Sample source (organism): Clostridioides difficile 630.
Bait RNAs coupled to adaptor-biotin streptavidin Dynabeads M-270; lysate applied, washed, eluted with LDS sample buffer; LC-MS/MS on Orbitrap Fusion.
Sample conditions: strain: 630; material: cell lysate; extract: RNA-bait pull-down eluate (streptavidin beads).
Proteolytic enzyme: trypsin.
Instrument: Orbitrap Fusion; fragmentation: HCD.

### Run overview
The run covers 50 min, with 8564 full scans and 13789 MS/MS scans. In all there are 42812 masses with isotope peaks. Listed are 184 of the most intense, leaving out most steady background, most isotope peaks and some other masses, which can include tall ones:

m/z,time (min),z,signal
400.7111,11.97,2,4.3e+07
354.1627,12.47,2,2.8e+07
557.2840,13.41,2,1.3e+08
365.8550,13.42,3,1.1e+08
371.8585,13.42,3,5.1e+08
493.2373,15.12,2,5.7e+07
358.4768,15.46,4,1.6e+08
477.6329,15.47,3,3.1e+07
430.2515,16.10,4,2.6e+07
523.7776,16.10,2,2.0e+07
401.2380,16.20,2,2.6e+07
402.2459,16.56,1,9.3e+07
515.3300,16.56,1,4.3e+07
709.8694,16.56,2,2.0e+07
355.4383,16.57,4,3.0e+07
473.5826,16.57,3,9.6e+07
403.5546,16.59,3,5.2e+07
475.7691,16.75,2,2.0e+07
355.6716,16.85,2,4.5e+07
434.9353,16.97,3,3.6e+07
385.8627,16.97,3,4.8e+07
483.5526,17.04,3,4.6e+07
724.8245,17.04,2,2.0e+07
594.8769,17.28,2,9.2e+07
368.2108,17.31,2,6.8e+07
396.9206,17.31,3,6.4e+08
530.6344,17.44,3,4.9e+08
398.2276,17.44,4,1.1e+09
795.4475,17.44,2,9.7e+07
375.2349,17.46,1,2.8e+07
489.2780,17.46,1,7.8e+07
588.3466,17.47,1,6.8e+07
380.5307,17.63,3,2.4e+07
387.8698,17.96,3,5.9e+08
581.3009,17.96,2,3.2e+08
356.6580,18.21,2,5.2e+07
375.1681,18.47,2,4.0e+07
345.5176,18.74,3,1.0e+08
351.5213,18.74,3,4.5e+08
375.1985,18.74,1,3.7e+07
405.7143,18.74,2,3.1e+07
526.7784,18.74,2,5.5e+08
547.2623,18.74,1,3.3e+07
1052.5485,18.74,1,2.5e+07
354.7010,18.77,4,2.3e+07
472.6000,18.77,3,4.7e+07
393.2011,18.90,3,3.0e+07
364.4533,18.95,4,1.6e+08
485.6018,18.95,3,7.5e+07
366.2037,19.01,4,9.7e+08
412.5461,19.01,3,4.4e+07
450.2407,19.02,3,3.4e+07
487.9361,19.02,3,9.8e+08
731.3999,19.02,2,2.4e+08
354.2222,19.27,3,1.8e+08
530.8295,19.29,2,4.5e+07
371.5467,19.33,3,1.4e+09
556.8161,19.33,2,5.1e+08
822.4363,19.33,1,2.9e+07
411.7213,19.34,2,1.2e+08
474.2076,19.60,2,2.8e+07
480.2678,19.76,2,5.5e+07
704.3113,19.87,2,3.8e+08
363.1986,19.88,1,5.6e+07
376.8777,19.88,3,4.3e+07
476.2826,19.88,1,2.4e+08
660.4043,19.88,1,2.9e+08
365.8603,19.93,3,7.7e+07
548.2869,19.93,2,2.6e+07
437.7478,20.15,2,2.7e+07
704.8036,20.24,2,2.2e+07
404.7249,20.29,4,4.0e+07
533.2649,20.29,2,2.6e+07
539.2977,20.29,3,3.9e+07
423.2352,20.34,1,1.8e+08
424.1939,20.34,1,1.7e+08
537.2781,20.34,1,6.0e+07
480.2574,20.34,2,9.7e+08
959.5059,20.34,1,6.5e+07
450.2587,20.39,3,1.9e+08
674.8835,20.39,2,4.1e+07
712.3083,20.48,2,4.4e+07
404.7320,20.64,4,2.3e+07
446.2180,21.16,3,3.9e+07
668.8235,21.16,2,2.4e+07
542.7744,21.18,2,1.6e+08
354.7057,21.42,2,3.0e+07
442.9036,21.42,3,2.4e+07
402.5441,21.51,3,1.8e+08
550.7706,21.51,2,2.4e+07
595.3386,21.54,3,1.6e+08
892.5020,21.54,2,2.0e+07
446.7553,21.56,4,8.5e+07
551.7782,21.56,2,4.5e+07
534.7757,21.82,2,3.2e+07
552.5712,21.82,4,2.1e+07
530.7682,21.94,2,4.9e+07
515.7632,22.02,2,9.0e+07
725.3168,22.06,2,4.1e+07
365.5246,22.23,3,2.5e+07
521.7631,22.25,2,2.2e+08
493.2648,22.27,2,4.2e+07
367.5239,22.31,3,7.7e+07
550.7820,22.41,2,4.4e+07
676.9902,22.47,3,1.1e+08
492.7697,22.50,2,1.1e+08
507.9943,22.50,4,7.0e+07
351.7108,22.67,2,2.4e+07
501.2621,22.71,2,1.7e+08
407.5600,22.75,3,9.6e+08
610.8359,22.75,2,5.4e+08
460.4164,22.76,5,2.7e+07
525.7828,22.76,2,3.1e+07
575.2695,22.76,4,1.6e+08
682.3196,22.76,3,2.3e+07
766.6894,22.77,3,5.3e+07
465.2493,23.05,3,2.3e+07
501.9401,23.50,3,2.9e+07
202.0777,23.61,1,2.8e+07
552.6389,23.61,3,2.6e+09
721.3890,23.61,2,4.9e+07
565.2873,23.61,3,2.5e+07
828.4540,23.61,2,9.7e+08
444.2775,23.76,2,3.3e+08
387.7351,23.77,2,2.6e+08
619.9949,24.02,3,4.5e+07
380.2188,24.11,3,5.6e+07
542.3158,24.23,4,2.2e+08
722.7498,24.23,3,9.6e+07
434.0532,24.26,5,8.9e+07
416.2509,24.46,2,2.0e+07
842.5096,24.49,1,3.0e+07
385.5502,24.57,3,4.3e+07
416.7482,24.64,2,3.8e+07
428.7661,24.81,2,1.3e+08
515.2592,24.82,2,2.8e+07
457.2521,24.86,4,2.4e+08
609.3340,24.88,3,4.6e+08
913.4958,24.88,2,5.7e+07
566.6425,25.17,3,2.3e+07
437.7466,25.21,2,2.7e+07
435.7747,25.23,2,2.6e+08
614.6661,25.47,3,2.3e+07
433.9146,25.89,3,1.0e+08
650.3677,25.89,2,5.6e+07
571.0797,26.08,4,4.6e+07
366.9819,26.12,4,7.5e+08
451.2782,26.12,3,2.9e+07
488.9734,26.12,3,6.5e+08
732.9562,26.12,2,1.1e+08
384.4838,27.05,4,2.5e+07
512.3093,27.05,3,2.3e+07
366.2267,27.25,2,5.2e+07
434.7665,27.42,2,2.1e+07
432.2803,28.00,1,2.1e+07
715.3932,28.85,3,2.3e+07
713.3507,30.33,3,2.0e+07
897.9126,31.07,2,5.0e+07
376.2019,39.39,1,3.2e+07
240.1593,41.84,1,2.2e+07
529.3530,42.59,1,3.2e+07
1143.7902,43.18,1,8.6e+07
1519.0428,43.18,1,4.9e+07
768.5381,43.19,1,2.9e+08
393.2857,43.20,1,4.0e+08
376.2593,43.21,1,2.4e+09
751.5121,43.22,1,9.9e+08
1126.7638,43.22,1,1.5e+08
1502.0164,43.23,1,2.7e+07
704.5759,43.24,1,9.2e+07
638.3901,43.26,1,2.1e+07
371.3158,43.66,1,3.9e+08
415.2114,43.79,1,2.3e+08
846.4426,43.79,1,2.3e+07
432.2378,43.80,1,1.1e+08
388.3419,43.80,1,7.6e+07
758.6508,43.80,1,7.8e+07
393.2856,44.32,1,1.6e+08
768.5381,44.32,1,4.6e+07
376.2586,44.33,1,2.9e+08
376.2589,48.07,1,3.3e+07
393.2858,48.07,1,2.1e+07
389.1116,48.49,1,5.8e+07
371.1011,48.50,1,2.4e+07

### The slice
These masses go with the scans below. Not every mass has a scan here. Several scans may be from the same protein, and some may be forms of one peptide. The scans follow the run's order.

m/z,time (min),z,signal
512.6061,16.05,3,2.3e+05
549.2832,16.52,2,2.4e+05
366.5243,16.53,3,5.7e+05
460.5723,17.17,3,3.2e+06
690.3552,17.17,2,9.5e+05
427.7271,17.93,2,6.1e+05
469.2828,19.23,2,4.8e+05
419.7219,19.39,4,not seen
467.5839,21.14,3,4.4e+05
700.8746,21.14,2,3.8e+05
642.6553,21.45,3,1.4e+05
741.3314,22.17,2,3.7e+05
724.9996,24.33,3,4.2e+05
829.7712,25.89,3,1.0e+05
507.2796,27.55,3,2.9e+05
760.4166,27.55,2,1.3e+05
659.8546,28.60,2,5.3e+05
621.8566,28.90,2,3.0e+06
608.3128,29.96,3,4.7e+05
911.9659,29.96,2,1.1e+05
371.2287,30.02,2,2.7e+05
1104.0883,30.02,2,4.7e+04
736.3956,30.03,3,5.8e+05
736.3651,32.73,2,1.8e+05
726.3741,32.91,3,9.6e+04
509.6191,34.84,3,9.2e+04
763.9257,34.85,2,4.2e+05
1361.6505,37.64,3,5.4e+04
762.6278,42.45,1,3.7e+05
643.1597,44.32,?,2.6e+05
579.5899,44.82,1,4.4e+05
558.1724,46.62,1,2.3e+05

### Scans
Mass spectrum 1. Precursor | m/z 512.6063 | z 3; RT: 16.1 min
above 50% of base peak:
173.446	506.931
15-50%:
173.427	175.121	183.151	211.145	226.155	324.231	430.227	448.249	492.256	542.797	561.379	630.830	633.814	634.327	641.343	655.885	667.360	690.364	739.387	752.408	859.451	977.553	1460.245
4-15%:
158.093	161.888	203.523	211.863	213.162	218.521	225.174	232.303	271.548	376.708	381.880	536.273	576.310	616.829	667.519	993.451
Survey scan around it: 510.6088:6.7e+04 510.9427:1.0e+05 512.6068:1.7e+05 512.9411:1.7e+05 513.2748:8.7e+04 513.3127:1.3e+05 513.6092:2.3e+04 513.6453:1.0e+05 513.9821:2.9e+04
Putative peptide: RIAGQDRYQTATR
Match confidence: 0.99
Protein: Cell wall protein cwp22 (cwp22, Q183E7)
Fragment annotation:
m/z 158.093: y1-NH3+
m/z 175.121: y1+
m/z 448.249: y4+
m/z 506.931: p-NH3+++
m/z 536.273: b9-NH3++
m/z 576.310: y5+
m/z 630.830: b11++
m/z 633.814: y11++
m/z 641.343: b6+
m/z 690.364: y12++
m/z 739.387: y6+

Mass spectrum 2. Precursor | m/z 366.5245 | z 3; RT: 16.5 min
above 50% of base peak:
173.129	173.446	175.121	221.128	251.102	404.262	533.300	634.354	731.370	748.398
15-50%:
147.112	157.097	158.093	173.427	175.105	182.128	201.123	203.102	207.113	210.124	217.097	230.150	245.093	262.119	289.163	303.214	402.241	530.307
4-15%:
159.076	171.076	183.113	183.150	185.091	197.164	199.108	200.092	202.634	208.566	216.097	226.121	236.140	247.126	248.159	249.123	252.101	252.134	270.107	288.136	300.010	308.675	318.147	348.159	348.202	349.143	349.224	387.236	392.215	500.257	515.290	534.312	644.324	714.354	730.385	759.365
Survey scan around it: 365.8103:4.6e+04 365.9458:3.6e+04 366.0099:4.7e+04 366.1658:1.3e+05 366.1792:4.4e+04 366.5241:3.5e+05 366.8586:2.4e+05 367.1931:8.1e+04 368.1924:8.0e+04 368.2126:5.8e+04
Putative peptide: TTFNTETKR
Match confidence: 0.99
Protein: Cell wall protein cwp22 (cwp22, Q183E7)
Fragment annotation:
m/z 158.093: y1-NH3+
m/z 175.105: a2+
m/z 175.121: y1+
m/z 185.091: b2-H2O+
m/z 202.634: y3++
m/z 203.102: b2+
m/z 303.214: y2+
m/z 308.675: y5-H2O++
m/z 387.236: y3-NH3+
m/z 404.262: y3+
m/z 515.290: y4-H2O+
m/z 533.300: y4+
m/z 634.354: y5+
m/z 730.385: y6-H2O+
m/z 731.370: y6-NH3+
m/z 748.398: y6+

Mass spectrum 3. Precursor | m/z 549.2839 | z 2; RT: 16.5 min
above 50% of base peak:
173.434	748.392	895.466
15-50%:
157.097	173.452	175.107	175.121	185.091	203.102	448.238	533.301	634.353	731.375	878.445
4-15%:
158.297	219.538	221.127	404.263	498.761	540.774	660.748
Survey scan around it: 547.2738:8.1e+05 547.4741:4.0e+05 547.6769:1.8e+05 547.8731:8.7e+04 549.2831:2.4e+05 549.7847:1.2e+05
Same neutral mass as scan 2, at another charge and at about the same time. Recurring here: that scan's b2+, y1+, y3+, y4+, y5+ and y6+.
Putative peptide: TTFNTETKR
Match confidence: 0.99
Protein: Cell wall protein cwp22 (cwp22, Q183E7)
Fragment annotation:
m/z 175.107: a2+
m/z 175.121: y1+
m/z 185.091: b2-H2O+
m/z 203.102: b2+
m/z 404.263: y3+
m/z 448.238: y7++
m/z 498.761: y8++
m/z 533.301: y4+
m/z 540.774: p-NH3++
m/z 634.353: y5+
m/z 731.375: y6-NH3+
m/z 748.392: y6+
m/z 878.445: y7-NH3+
m/z 895.466: y7+

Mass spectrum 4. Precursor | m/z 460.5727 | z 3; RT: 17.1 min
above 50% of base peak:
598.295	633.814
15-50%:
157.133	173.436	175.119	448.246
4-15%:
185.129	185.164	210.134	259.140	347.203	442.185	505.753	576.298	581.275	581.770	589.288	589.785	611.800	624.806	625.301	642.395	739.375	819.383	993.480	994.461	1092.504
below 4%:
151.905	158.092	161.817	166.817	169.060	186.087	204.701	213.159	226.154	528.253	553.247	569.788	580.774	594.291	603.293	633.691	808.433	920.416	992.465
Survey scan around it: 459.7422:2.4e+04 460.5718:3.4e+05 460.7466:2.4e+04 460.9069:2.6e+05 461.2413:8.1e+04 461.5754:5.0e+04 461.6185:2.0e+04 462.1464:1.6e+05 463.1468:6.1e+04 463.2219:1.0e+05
Against scan 1, this peptide measures about 156.10 Da lighter. The peaks in common include scan 1's y1+, y4+, y6+ and y11++.
Putative peptide: IAGQDRYQTATR
Match confidence: 0.99
Protein: Cell wall protein cwp22 (cwp22, Q183E7)
Fragment annotation:
m/z 157.133: a2+
m/z 158.092: y1-NH3+
m/z 175.119: y1+
m/z 185.129: b2+
m/z 186.087: int GQ
m/z 259.140: y2-NH3+
m/z 347.203: y3+
m/z 448.246: y4+
m/z 505.753: y8++
m/z 569.788: y9++
m/z 589.288: y10-H2O++
m/z 589.785: y10-NH3++
m/z 594.291: b11-H2O++
m/z 598.295: y10++
m/z 603.293: b11++
m/z 624.806: y11-H2O++
m/z 625.301: y11-NH3++
m/z 633.814: y11++
m/z 739.375: y6+
m/z 993.480: y8-NH3+

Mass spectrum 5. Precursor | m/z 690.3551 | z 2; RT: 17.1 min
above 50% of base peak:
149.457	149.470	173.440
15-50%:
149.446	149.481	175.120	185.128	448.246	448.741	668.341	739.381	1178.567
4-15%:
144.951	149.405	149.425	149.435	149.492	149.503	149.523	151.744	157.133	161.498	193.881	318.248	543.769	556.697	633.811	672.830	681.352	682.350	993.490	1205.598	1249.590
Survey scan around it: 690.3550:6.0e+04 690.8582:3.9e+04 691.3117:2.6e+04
The same neutral mass as scan 4, in a different charge state and at about the same time. The peaks in common include scan 4's b2+, y1+, y4+, y6+ and y11++.
Putative peptide: IAGQDRYQTATR
Match confidence: 0.90
Protein: Cell wall protein cwp22 (cwp22, Q183E7)
Fragment annotation:
m/z 157.133: a2+
m/z 175.120: y1+
m/z 185.128: b2+
m/z 448.246: y4+
m/z 543.769: b10-H2O++
m/z 633.811: y11++
m/z 681.352: p-H2O++
m/z 739.381: y6+
m/z 993.490: y8-NH3+
m/z 1178.567: y10-NH3+
m/z 1205.598: b11+
m/z 1249.590: y11-NH3+

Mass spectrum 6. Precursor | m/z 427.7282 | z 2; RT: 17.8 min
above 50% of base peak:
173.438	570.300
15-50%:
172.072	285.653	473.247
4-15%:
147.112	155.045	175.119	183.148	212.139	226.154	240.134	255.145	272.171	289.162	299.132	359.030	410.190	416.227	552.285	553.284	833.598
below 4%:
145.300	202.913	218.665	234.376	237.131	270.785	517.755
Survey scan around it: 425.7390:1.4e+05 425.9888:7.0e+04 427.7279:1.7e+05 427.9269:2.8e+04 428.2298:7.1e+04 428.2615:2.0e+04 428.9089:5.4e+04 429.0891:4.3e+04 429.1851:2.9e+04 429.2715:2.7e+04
Putative peptide: GNIPGGSPR
Match confidence: 0.99
Protein: Cell wall protein cwp22 (cwp22, Q183E7)
Fragment annotation:
m/z 155.045: b2-NH3+
m/z 172.072: b2+
m/z 175.119: y1+
m/z 237.131: y5++
m/z 255.145: y2-NH3+
m/z 272.171: y2+
m/z 285.653: y6++
m/z 416.227: y4+
m/z 473.247: y5+
m/z 552.285: y6-H2O+
m/z 570.300: y6+

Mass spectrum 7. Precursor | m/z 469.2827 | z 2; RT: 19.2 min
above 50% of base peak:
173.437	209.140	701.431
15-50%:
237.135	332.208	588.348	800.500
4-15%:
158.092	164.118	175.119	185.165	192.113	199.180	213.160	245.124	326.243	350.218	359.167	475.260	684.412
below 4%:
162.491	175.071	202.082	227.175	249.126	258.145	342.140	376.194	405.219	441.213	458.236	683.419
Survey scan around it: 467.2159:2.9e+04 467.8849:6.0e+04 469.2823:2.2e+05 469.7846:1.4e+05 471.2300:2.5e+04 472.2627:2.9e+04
Putative peptide: HVIIVNSR
Match confidence: 0.99
Protein: Cell wall protein cwp22 (cwp22, Q183E7)
Fragment annotation:
m/z 158.092: y1-NH3+
m/z 175.119: y1+
m/z 185.165: int VI-CO
m/z 199.180: int II-CO
m/z 202.082: int NS
m/z 209.140: a2+
m/z 213.160: int VI
m/z 227.175: int II
m/z 237.135: b2+
m/z 245.124: y2-NH3+
m/z 326.243: int VII
m/z 332.208: b3-H2O+
m/z 350.218: b3+
m/z 359.167: y3-NH3+
m/z 376.194: y3+
m/z 458.236: y4-NH3+
m/z 475.260: y4+
m/z 588.348: y5+
m/z 683.419: y6-H2O+
m/z 701.431: y6+
m/z 800.500: y7+

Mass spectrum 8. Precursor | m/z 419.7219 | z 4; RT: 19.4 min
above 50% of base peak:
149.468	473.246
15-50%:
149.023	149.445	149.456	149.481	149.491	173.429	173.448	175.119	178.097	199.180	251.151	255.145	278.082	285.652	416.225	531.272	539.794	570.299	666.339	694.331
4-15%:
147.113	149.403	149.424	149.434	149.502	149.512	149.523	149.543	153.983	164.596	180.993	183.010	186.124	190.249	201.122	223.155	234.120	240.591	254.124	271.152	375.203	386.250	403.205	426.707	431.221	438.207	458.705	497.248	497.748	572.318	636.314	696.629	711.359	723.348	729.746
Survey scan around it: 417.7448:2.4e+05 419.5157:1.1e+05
Against scan 6, this peptide measures about 821.42 Da heavier. The peaks in common include scan 6's y1+, y4+, y5+, y6+ and y6++.
Putative peptide: NRPYYKGNIPGGSPR
Match confidence: 0.99
Protein: Cell wall protein cwp22 (cwp22, Q183E7)
Fragment annotation:
m/z 175.119: y1+
m/z 254.124: b2-NH3+
m/z 255.145: y2-NH3+
m/z 271.152: b2+
m/z 285.652: y6++
m/z 403.205: b6-NH3++
m/z 416.225: y4+
m/z 431.221: b7-H2O++
m/z 473.246: y5+
m/z 497.248: b8++
m/z 531.272: b4+
m/z 570.299: y6+
m/z 666.339: a5+
m/z 694.331: b5+
m/z 723.348: int PYYKGN

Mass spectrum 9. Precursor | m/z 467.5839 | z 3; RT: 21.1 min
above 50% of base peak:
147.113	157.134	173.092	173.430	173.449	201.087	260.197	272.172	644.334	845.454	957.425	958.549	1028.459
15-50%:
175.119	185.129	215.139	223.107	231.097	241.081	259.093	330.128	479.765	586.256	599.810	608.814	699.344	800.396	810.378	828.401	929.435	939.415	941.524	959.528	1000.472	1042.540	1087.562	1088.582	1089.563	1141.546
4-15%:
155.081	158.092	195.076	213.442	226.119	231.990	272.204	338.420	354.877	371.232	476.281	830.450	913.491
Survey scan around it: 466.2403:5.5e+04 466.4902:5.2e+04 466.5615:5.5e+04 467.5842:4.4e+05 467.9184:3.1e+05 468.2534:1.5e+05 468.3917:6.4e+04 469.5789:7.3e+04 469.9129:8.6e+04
Putative peptide: IAEELGNREEIK
Match confidence: 0.99
Protein: Cell wall protein cwp22 (cwp22, Q183E7)
Fragment annotation:
m/z 147.113: y1+
m/z 157.134: a2+
m/z 185.129: b2+
m/z 260.197: y2+
m/z 330.128: int AEE
m/z 371.232: y3-H2O+
m/z 479.765: y8++
m/z 599.810: y10-H2O++
m/z 608.814: y10++
m/z 644.334: y11++
m/z 845.454: y7+
m/z 941.524: y8-NH3+
m/z 958.549: y8+
m/z 1087.562: y9+
m/z 1141.546: b10+

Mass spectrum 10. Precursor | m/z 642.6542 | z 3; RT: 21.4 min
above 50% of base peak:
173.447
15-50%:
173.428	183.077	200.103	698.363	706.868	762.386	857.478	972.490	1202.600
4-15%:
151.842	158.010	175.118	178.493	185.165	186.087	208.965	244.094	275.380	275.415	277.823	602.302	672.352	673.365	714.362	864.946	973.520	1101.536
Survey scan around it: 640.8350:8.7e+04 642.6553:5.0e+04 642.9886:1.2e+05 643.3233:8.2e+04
Putative peptide: AQANEPLTEDGKFVNHR
Match confidence: 0.99
Protein: DNA-directed RNA polymerase subunit beta (rpoB, Q18CF1)
Fragment annotation:
m/z 175.118: y1+
m/z 183.077: b2-NH3+
m/z 186.087: int AN
m/z 200.103: b2+
m/z 244.094: int NE
m/z 672.352: y5+
m/z 698.363: y12-NH3++
m/z 706.868: y12++
m/z 762.386: y13-H2O++
m/z 857.478: y7+
m/z 972.490: y8+
m/z 1101.536: y9+
m/z 1202.600: y10+

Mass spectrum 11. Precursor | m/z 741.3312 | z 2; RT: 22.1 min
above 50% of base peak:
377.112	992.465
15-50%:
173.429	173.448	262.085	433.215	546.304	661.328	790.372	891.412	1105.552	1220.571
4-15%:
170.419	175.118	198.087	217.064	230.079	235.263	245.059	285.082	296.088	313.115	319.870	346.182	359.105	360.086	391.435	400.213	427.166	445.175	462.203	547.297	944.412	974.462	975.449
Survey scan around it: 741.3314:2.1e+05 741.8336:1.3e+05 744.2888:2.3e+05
Putative peptide: M(ox)NDITTEDISGNR
Match confidence: 0.99
Protein: Cell wall protein cwp22 (cwp22, Q183E7)
Fragment annotation:
m/z 175.118: y1+
m/z 198.087: b2-CH4SO+
m/z 230.079: int ND
m/z 245.059: b2-NH3+
m/z 262.085: b2+
m/z 313.115: b3-CH4SO+
m/z 346.182: y3+
m/z 359.105: b3-H2O+
m/z 360.086: b3-NH3+
m/z 377.112: b3+
m/z 433.215: y4+
m/z 546.304: y5+
m/z 661.328: y6+
m/z 790.372: y7+
m/z 891.412: y8+
m/z 974.462: y9-H2O+
m/z 975.449: y9-NH3+
m/z 992.465: y9+
m/z 1105.552: y10+
m/z 1220.571: y11+

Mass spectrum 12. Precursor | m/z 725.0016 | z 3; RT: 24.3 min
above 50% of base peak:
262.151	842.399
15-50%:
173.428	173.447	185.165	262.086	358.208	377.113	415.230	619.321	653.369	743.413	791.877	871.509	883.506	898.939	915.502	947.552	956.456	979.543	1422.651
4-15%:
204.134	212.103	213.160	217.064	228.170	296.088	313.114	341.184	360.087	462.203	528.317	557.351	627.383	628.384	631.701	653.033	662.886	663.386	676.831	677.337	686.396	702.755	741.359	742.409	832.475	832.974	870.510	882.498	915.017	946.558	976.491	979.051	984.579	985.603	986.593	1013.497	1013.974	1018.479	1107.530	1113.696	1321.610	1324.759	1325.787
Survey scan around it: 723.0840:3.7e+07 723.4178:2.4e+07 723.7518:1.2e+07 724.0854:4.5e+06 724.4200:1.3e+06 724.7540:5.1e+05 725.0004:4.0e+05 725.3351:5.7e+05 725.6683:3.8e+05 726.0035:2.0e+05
Putative peptide: M(ox)NDITTEDISGNRIYGDSR
Match confidence: 0.99
Protein: Cell wall protein cwp22 (cwp22, Q183E7)
Fragment annotation:
m/z 262.086: b2+
m/z 262.151: y2+
m/z 313.114: b3-CH4SO+
m/z 360.087: b3-NH3+
m/z 377.113: b3+
m/z 619.321: y11++
m/z 676.831: y12++
m/z 677.337: y12++ iso1
m/z 741.359: y13++
m/z 791.877: y14++
m/z 842.399: y15++
m/z 898.939: y16++
m/z 956.456: y17++
m/z 1107.530: y10-NH3+

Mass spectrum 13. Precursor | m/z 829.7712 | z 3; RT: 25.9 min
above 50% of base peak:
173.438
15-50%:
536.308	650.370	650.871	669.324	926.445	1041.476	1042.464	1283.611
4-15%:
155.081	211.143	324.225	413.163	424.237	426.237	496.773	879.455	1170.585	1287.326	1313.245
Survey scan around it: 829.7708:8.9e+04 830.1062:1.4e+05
Putative peptide: (+26)-AGEEKQPIILVNKDGITEESYK
Match confidence: 0.40
Protein: Cell wall protein cwp22 (cwp22, Q183E7), if the peptide is right
Fragment annotation:
m/z 155.081: b2+
m/z 211.143: int PI
m/z 324.225: int PII
m/z 413.163: b4+
m/z 496.773: b9++
m/z 650.871: b12-H2O++
m/z 669.324: b6+
m/z 879.455: b8+
m/z 926.445: y8+
m/z 1041.476: y9+
m/z 1283.611: y11+

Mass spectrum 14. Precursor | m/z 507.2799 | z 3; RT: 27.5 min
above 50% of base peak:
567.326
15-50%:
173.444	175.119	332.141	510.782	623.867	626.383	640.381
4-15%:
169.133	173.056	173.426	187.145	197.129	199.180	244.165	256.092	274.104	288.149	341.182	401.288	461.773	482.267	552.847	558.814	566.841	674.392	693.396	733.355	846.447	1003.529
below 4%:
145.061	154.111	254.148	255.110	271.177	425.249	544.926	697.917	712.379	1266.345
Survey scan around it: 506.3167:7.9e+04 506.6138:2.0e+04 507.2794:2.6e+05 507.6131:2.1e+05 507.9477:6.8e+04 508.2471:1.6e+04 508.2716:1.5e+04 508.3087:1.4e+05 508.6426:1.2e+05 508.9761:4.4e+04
Putative peptide: GDTILGNRYEIIR
Match confidence: 0.99
Protein: non-specific serine/threonine protein kinase (stk, Q182R7)
Fragment annotation:
m/z 145.061: a2+
m/z 173.056: b2+
m/z 175.119: y1+
m/z 256.092: b3-H2O+
m/z 271.177: y2-NH3+
m/z 274.104: b3+
m/z 401.288: y3+
m/z 425.249: y6++
m/z 482.267: y7++
m/z 510.782: y8++
m/z 558.814: y9-NH3++
m/z 567.326: y9++
m/z 623.867: y10++
m/z 674.392: y11++
m/z 693.396: y5+
m/z 1003.529: y8-NH3+

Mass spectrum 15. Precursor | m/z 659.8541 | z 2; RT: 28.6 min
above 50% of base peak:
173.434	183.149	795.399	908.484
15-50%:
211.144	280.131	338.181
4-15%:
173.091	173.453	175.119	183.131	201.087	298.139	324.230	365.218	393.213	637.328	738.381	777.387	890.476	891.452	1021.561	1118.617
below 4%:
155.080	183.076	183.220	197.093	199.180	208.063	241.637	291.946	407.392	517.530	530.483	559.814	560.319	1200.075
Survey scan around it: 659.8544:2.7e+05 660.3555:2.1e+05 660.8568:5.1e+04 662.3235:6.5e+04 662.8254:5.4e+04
Putative peptide: EAPIIGTGIEYR
Match confidence: 0.99
Protein: DNA-directed RNA polymerase subunit beta (rpoB, Q18CF1)
Fragment annotation:
m/z 173.091: a2+
m/z 175.119: y1+
m/z 183.076: b2-H2O+
m/z 183.149: int PI-CO
m/z 201.087: b2+
m/z 211.144: int PI
m/z 280.131: b3-H2O+
m/z 298.139: b3+
m/z 324.230: int PII
m/z 338.181: y2+
m/z 393.213: b4-H2O+
m/z 559.814: y10++
m/z 560.319: y10++ iso1
m/z 637.328: y5+
m/z 738.381: y6+
m/z 777.387: y7-H2O+
m/z 795.399: y7+
m/z 890.476: y8-H2O+
m/z 891.452: y8-NH3+
m/z 908.484: y8+
m/z 1021.561: y9+
m/z 1118.617: y10+

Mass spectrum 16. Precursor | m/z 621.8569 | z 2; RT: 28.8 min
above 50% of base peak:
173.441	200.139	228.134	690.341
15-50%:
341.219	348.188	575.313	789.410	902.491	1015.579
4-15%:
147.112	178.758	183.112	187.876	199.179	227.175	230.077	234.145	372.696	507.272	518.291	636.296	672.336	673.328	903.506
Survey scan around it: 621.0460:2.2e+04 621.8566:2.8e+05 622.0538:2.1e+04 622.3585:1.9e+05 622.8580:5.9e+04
Putative peptide: INLSITAGQTPK
Match confidence: 0.60
Protein: Glucosamine-6-phosphate deaminase (nagB_2, A0A9X8RHV1), if the peptide is right
Fragment annotation:
m/z 147.112: y1+
m/z 200.139: a2+
m/z 228.134: b2+
m/z 341.219: b3+
m/z 902.491: y9+
m/z 1015.579: y10+

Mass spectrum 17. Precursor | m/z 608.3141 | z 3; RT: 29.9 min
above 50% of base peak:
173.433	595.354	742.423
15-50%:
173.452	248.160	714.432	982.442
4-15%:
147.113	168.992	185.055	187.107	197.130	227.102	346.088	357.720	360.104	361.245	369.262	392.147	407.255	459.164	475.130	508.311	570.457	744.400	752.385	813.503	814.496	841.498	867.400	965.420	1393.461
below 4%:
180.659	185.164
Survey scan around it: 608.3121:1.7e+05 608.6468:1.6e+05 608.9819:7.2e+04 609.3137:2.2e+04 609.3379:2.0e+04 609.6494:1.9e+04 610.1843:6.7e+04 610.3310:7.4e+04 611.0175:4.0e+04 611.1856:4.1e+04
Putative peptide: VLRPEFVDDDEFLTK
Match confidence: 0.99
Protein: non-specific serine/threonine protein kinase (stk, Q182R7)
Fragment annotation:
m/z 147.113: y1+
m/z 185.164: a2+
m/z 227.102: int PE
m/z 248.160: y2+
m/z 346.088: int DDD
m/z 360.104: int DDE
m/z 361.245: y3+
m/z 369.262: b3+
m/z 392.147: int DEF
m/z 475.130: int DDDE
m/z 508.311: y4+
m/z 595.354: b5+
m/z 714.432: a6+
m/z 742.423: b6+
m/z 752.385: y6+
m/z 813.503: a7+
m/z 841.498: b7+
m/z 867.400: y7+
m/z 965.420: y8-NH3+
m/z 982.442: y8+

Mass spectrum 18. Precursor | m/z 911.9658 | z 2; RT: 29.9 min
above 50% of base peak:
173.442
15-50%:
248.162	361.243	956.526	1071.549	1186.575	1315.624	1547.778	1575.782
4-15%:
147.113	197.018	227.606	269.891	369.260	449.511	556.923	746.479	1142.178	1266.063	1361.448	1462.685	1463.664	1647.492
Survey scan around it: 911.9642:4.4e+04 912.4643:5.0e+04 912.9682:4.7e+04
Same neutral mass as scan 17, at another charge and at about the same time. Shared peaks include that scan's b3+, y1+, y2+ and y3+.
Putative peptide: VLRPEFVDDDEFLTK
Match confidence: 0.99
Protein: non-specific serine/threonine protein kinase (stk, Q182R7)
Fragment annotation:
m/z 147.113: y1+
m/z 248.162: y2+
m/z 361.243: y3+
m/z 369.260: b3+
m/z 956.526: b8+
m/z 1071.549: b9+
m/z 1186.575: b10+
m/z 1315.624: b11+
m/z 1462.685: b12+
m/z 1547.778: a13+
m/z 1575.782: b13+

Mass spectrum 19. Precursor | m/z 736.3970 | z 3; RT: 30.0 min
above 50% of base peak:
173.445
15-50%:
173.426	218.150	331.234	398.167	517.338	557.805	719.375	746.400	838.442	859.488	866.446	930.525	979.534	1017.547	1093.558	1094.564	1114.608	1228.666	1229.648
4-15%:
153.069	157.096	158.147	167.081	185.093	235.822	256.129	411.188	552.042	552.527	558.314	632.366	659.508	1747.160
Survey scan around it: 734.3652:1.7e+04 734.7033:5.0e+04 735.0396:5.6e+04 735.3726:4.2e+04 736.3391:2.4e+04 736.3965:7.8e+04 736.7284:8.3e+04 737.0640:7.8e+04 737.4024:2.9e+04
Putative peptide: KLENAYFIGGPSAINDSVIAK
Match confidence: 0.99
Protein: Cell wall protein cwp22 (cwp22, Q183E7)
Fragment annotation:
m/z 157.096: int PS-CO
m/z 167.081: int PS-H2O
m/z 185.093: int PS
m/z 218.150: y2+
m/z 256.129: int PSA
m/z 331.234: y3+
m/z 517.338: y5+
m/z 557.805: y11++
m/z 632.366: y6+
m/z 719.375: b6+
m/z 746.400: y7+
m/z 838.442: a7+
m/z 859.488: y8+
m/z 866.446: b7+
m/z 930.525: y9+
m/z 979.534: b8+
m/z 1017.547: y10+
m/z 1093.558: b10+
m/z 1114.608: y11+
m/z 1228.666: y13+

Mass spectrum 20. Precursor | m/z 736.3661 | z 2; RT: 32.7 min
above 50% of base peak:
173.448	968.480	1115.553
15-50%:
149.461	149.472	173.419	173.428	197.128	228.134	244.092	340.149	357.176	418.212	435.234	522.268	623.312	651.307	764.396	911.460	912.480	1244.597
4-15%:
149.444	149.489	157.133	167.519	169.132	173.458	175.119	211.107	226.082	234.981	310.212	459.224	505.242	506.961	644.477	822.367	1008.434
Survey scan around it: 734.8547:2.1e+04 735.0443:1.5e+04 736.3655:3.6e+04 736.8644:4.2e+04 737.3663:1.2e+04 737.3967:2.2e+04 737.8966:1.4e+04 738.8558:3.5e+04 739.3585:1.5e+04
Putative peptide: INEFGFIESPYR
Match confidence: 0.99
Protein: DNA-directed RNA polymerase subunit beta (rpoB, Q18CF1)
Fragment annotation:
m/z 175.119: y1+
m/z 211.107: b2-NH3+
m/z 226.082: int NE-H2O
m/z 228.134: b2+
m/z 244.092: int NE
m/z 340.149: b3-NH3+
m/z 357.176: b3+
m/z 418.212: y3-NH3+
m/z 435.234: y3+
m/z 505.242: y4-NH3+
m/z 522.268: y4+
m/z 651.307: y5+
m/z 764.396: y6+
m/z 911.460: y7+
m/z 968.480: y8+
m/z 1115.553: y9+
m/z 1244.597: y10+

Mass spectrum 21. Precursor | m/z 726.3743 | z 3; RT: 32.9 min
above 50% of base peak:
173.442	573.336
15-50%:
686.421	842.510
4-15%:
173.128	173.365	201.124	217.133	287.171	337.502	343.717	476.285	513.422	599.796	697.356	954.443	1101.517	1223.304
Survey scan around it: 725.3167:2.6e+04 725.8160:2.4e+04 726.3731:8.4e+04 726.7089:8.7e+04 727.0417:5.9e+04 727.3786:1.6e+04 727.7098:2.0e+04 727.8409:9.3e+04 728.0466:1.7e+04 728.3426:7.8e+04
Putative peptide: FMQETVPTGVGAMAAILGLDR
Match confidence: 0.55
Protein: a variant or close relative of Malonyl CoA-acyl carrier protein transacylase (fabD, Q18B46), if the peptide is right
Fragment annotation:
m/z 287.171: y5++
m/z 343.717: y6++
m/z 573.336: y5+
m/z 686.421: y6+

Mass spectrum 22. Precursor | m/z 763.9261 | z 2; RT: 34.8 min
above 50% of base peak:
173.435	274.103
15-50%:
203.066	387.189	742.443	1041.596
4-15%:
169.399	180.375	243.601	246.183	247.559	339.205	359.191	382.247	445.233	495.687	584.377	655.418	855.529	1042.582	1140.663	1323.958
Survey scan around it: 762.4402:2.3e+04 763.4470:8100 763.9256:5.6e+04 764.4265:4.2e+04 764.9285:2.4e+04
Putative peptide: SDALVDALSAGPLAVK
Match confidence: 0.99
Protein: Cell wall protein cwp22 (cwp22, Q183E7)
Fragment annotation:
m/z 203.066: b2+
m/z 246.183: y2+
m/z 274.103: b3+
m/z 339.205: int AGPL
m/z 359.191: a4+
m/z 387.189: b4+
m/z 584.377: y6+
m/z 655.418: y7+
m/z 742.443: y8+
m/z 855.529: y9+
m/z 1041.596: y11+
m/z 1140.663: y12+

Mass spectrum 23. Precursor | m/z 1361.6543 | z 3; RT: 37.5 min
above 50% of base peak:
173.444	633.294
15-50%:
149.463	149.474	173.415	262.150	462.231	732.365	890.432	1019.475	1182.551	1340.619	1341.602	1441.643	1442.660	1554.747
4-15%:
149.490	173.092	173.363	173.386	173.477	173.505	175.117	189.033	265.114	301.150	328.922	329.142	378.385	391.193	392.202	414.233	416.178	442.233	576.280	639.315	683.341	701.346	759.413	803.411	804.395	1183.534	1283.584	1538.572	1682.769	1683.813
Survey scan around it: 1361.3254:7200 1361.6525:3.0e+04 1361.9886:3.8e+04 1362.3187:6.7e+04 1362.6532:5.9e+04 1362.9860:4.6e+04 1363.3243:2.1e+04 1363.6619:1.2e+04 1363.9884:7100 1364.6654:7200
Putative peptide: no reliable match

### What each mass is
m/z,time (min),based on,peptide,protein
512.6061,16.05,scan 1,RIAGQDRYQTATR,cwp22
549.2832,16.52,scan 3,TTFNTETKR,cwp22
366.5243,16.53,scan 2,TTFNTETKR,cwp22
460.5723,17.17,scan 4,IAGQDRYQTATR,cwp22
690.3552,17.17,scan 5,IAGQDRYQTATR,cwp22
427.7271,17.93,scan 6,GNIPGGSPR,cwp22
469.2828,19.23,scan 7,HVIIVNSR,cwp22
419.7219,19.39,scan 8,NRPYYKGNIPGGSPR,cwp22
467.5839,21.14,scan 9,IAEELGNREEIK,cwp22
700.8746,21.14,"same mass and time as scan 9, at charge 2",IAEELGNREEIK,cwp22
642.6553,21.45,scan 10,AQANEPLTEDGKFVNHR,rpoB
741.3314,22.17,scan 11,M(ox)NDITTEDISGNR,cwp22
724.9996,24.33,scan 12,M(ox)NDITTEDISGNRIYGDSR,cwp22
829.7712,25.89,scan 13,(+26)-AGEEKQPIILVNKDGITEESYK (only a guess),"cwp22, if the peptide is right"
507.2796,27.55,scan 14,GDTILGNRYEIIR,stk
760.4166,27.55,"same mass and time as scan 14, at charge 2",GDTILGNRYEIIR,stk
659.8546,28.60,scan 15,EAPIIGTGIEYR,rpoB
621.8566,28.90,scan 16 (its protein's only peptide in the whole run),INLSITAGQTPK (uncertain),"Glucosamine-6-phosphate deaminase (A0A9X8RHV1), if the peptide is right (rests on one peptide)"
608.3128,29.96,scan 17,VLRPEFVDDDEFLTK,stk
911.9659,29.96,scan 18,VLRPEFVDDDEFLTK,stk
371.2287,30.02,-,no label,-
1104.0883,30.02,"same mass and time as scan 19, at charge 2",KLENAYFIGGPSAINDSVIAK,cwp22
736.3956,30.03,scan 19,KLENAYFIGGPSAINDSVIAK,cwp22
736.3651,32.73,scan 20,INEFGFIESPYR,rpoB
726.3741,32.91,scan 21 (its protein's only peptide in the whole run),FMQETVPTGVGAMAAILGLDR (uncertain),"a variant or close relative of fabD, if the peptide is right (rests on one peptide)"
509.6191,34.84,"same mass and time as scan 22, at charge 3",SDALVDALSAGPLAVK,cwp22
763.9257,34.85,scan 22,SDALVDALSAGPLAVK,cwp22
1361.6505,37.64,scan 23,no label,-
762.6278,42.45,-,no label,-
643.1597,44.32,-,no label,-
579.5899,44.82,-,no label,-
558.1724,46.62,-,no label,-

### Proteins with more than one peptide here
- Scans 1, 2, 3, 4, 5, 6, 7, 8, 9, 11, 12, 19 and 22: 11 peptides of Cell wall protein cwp22 (cwp22, Q183E7). These scans cover residues 32-39, 79-93, 436-468, 515-554 and 579-594 of its 644 residues. Scan 13 may belong here too.
- Scans 10, 15 and 20: 3 peptides of DNA-directed RNA polymerase subunit beta (rpoB, Q18CF1). These scans cover residues 557-568, 595-611 and 675-686 of its 1238 residues.
- Scans 14, 17 and 18: 2 peptides of non-specific serine/threonine protein kinase (stk, Q182R7). These scans cover residues 2-14 and 40-54 of its 669 residues.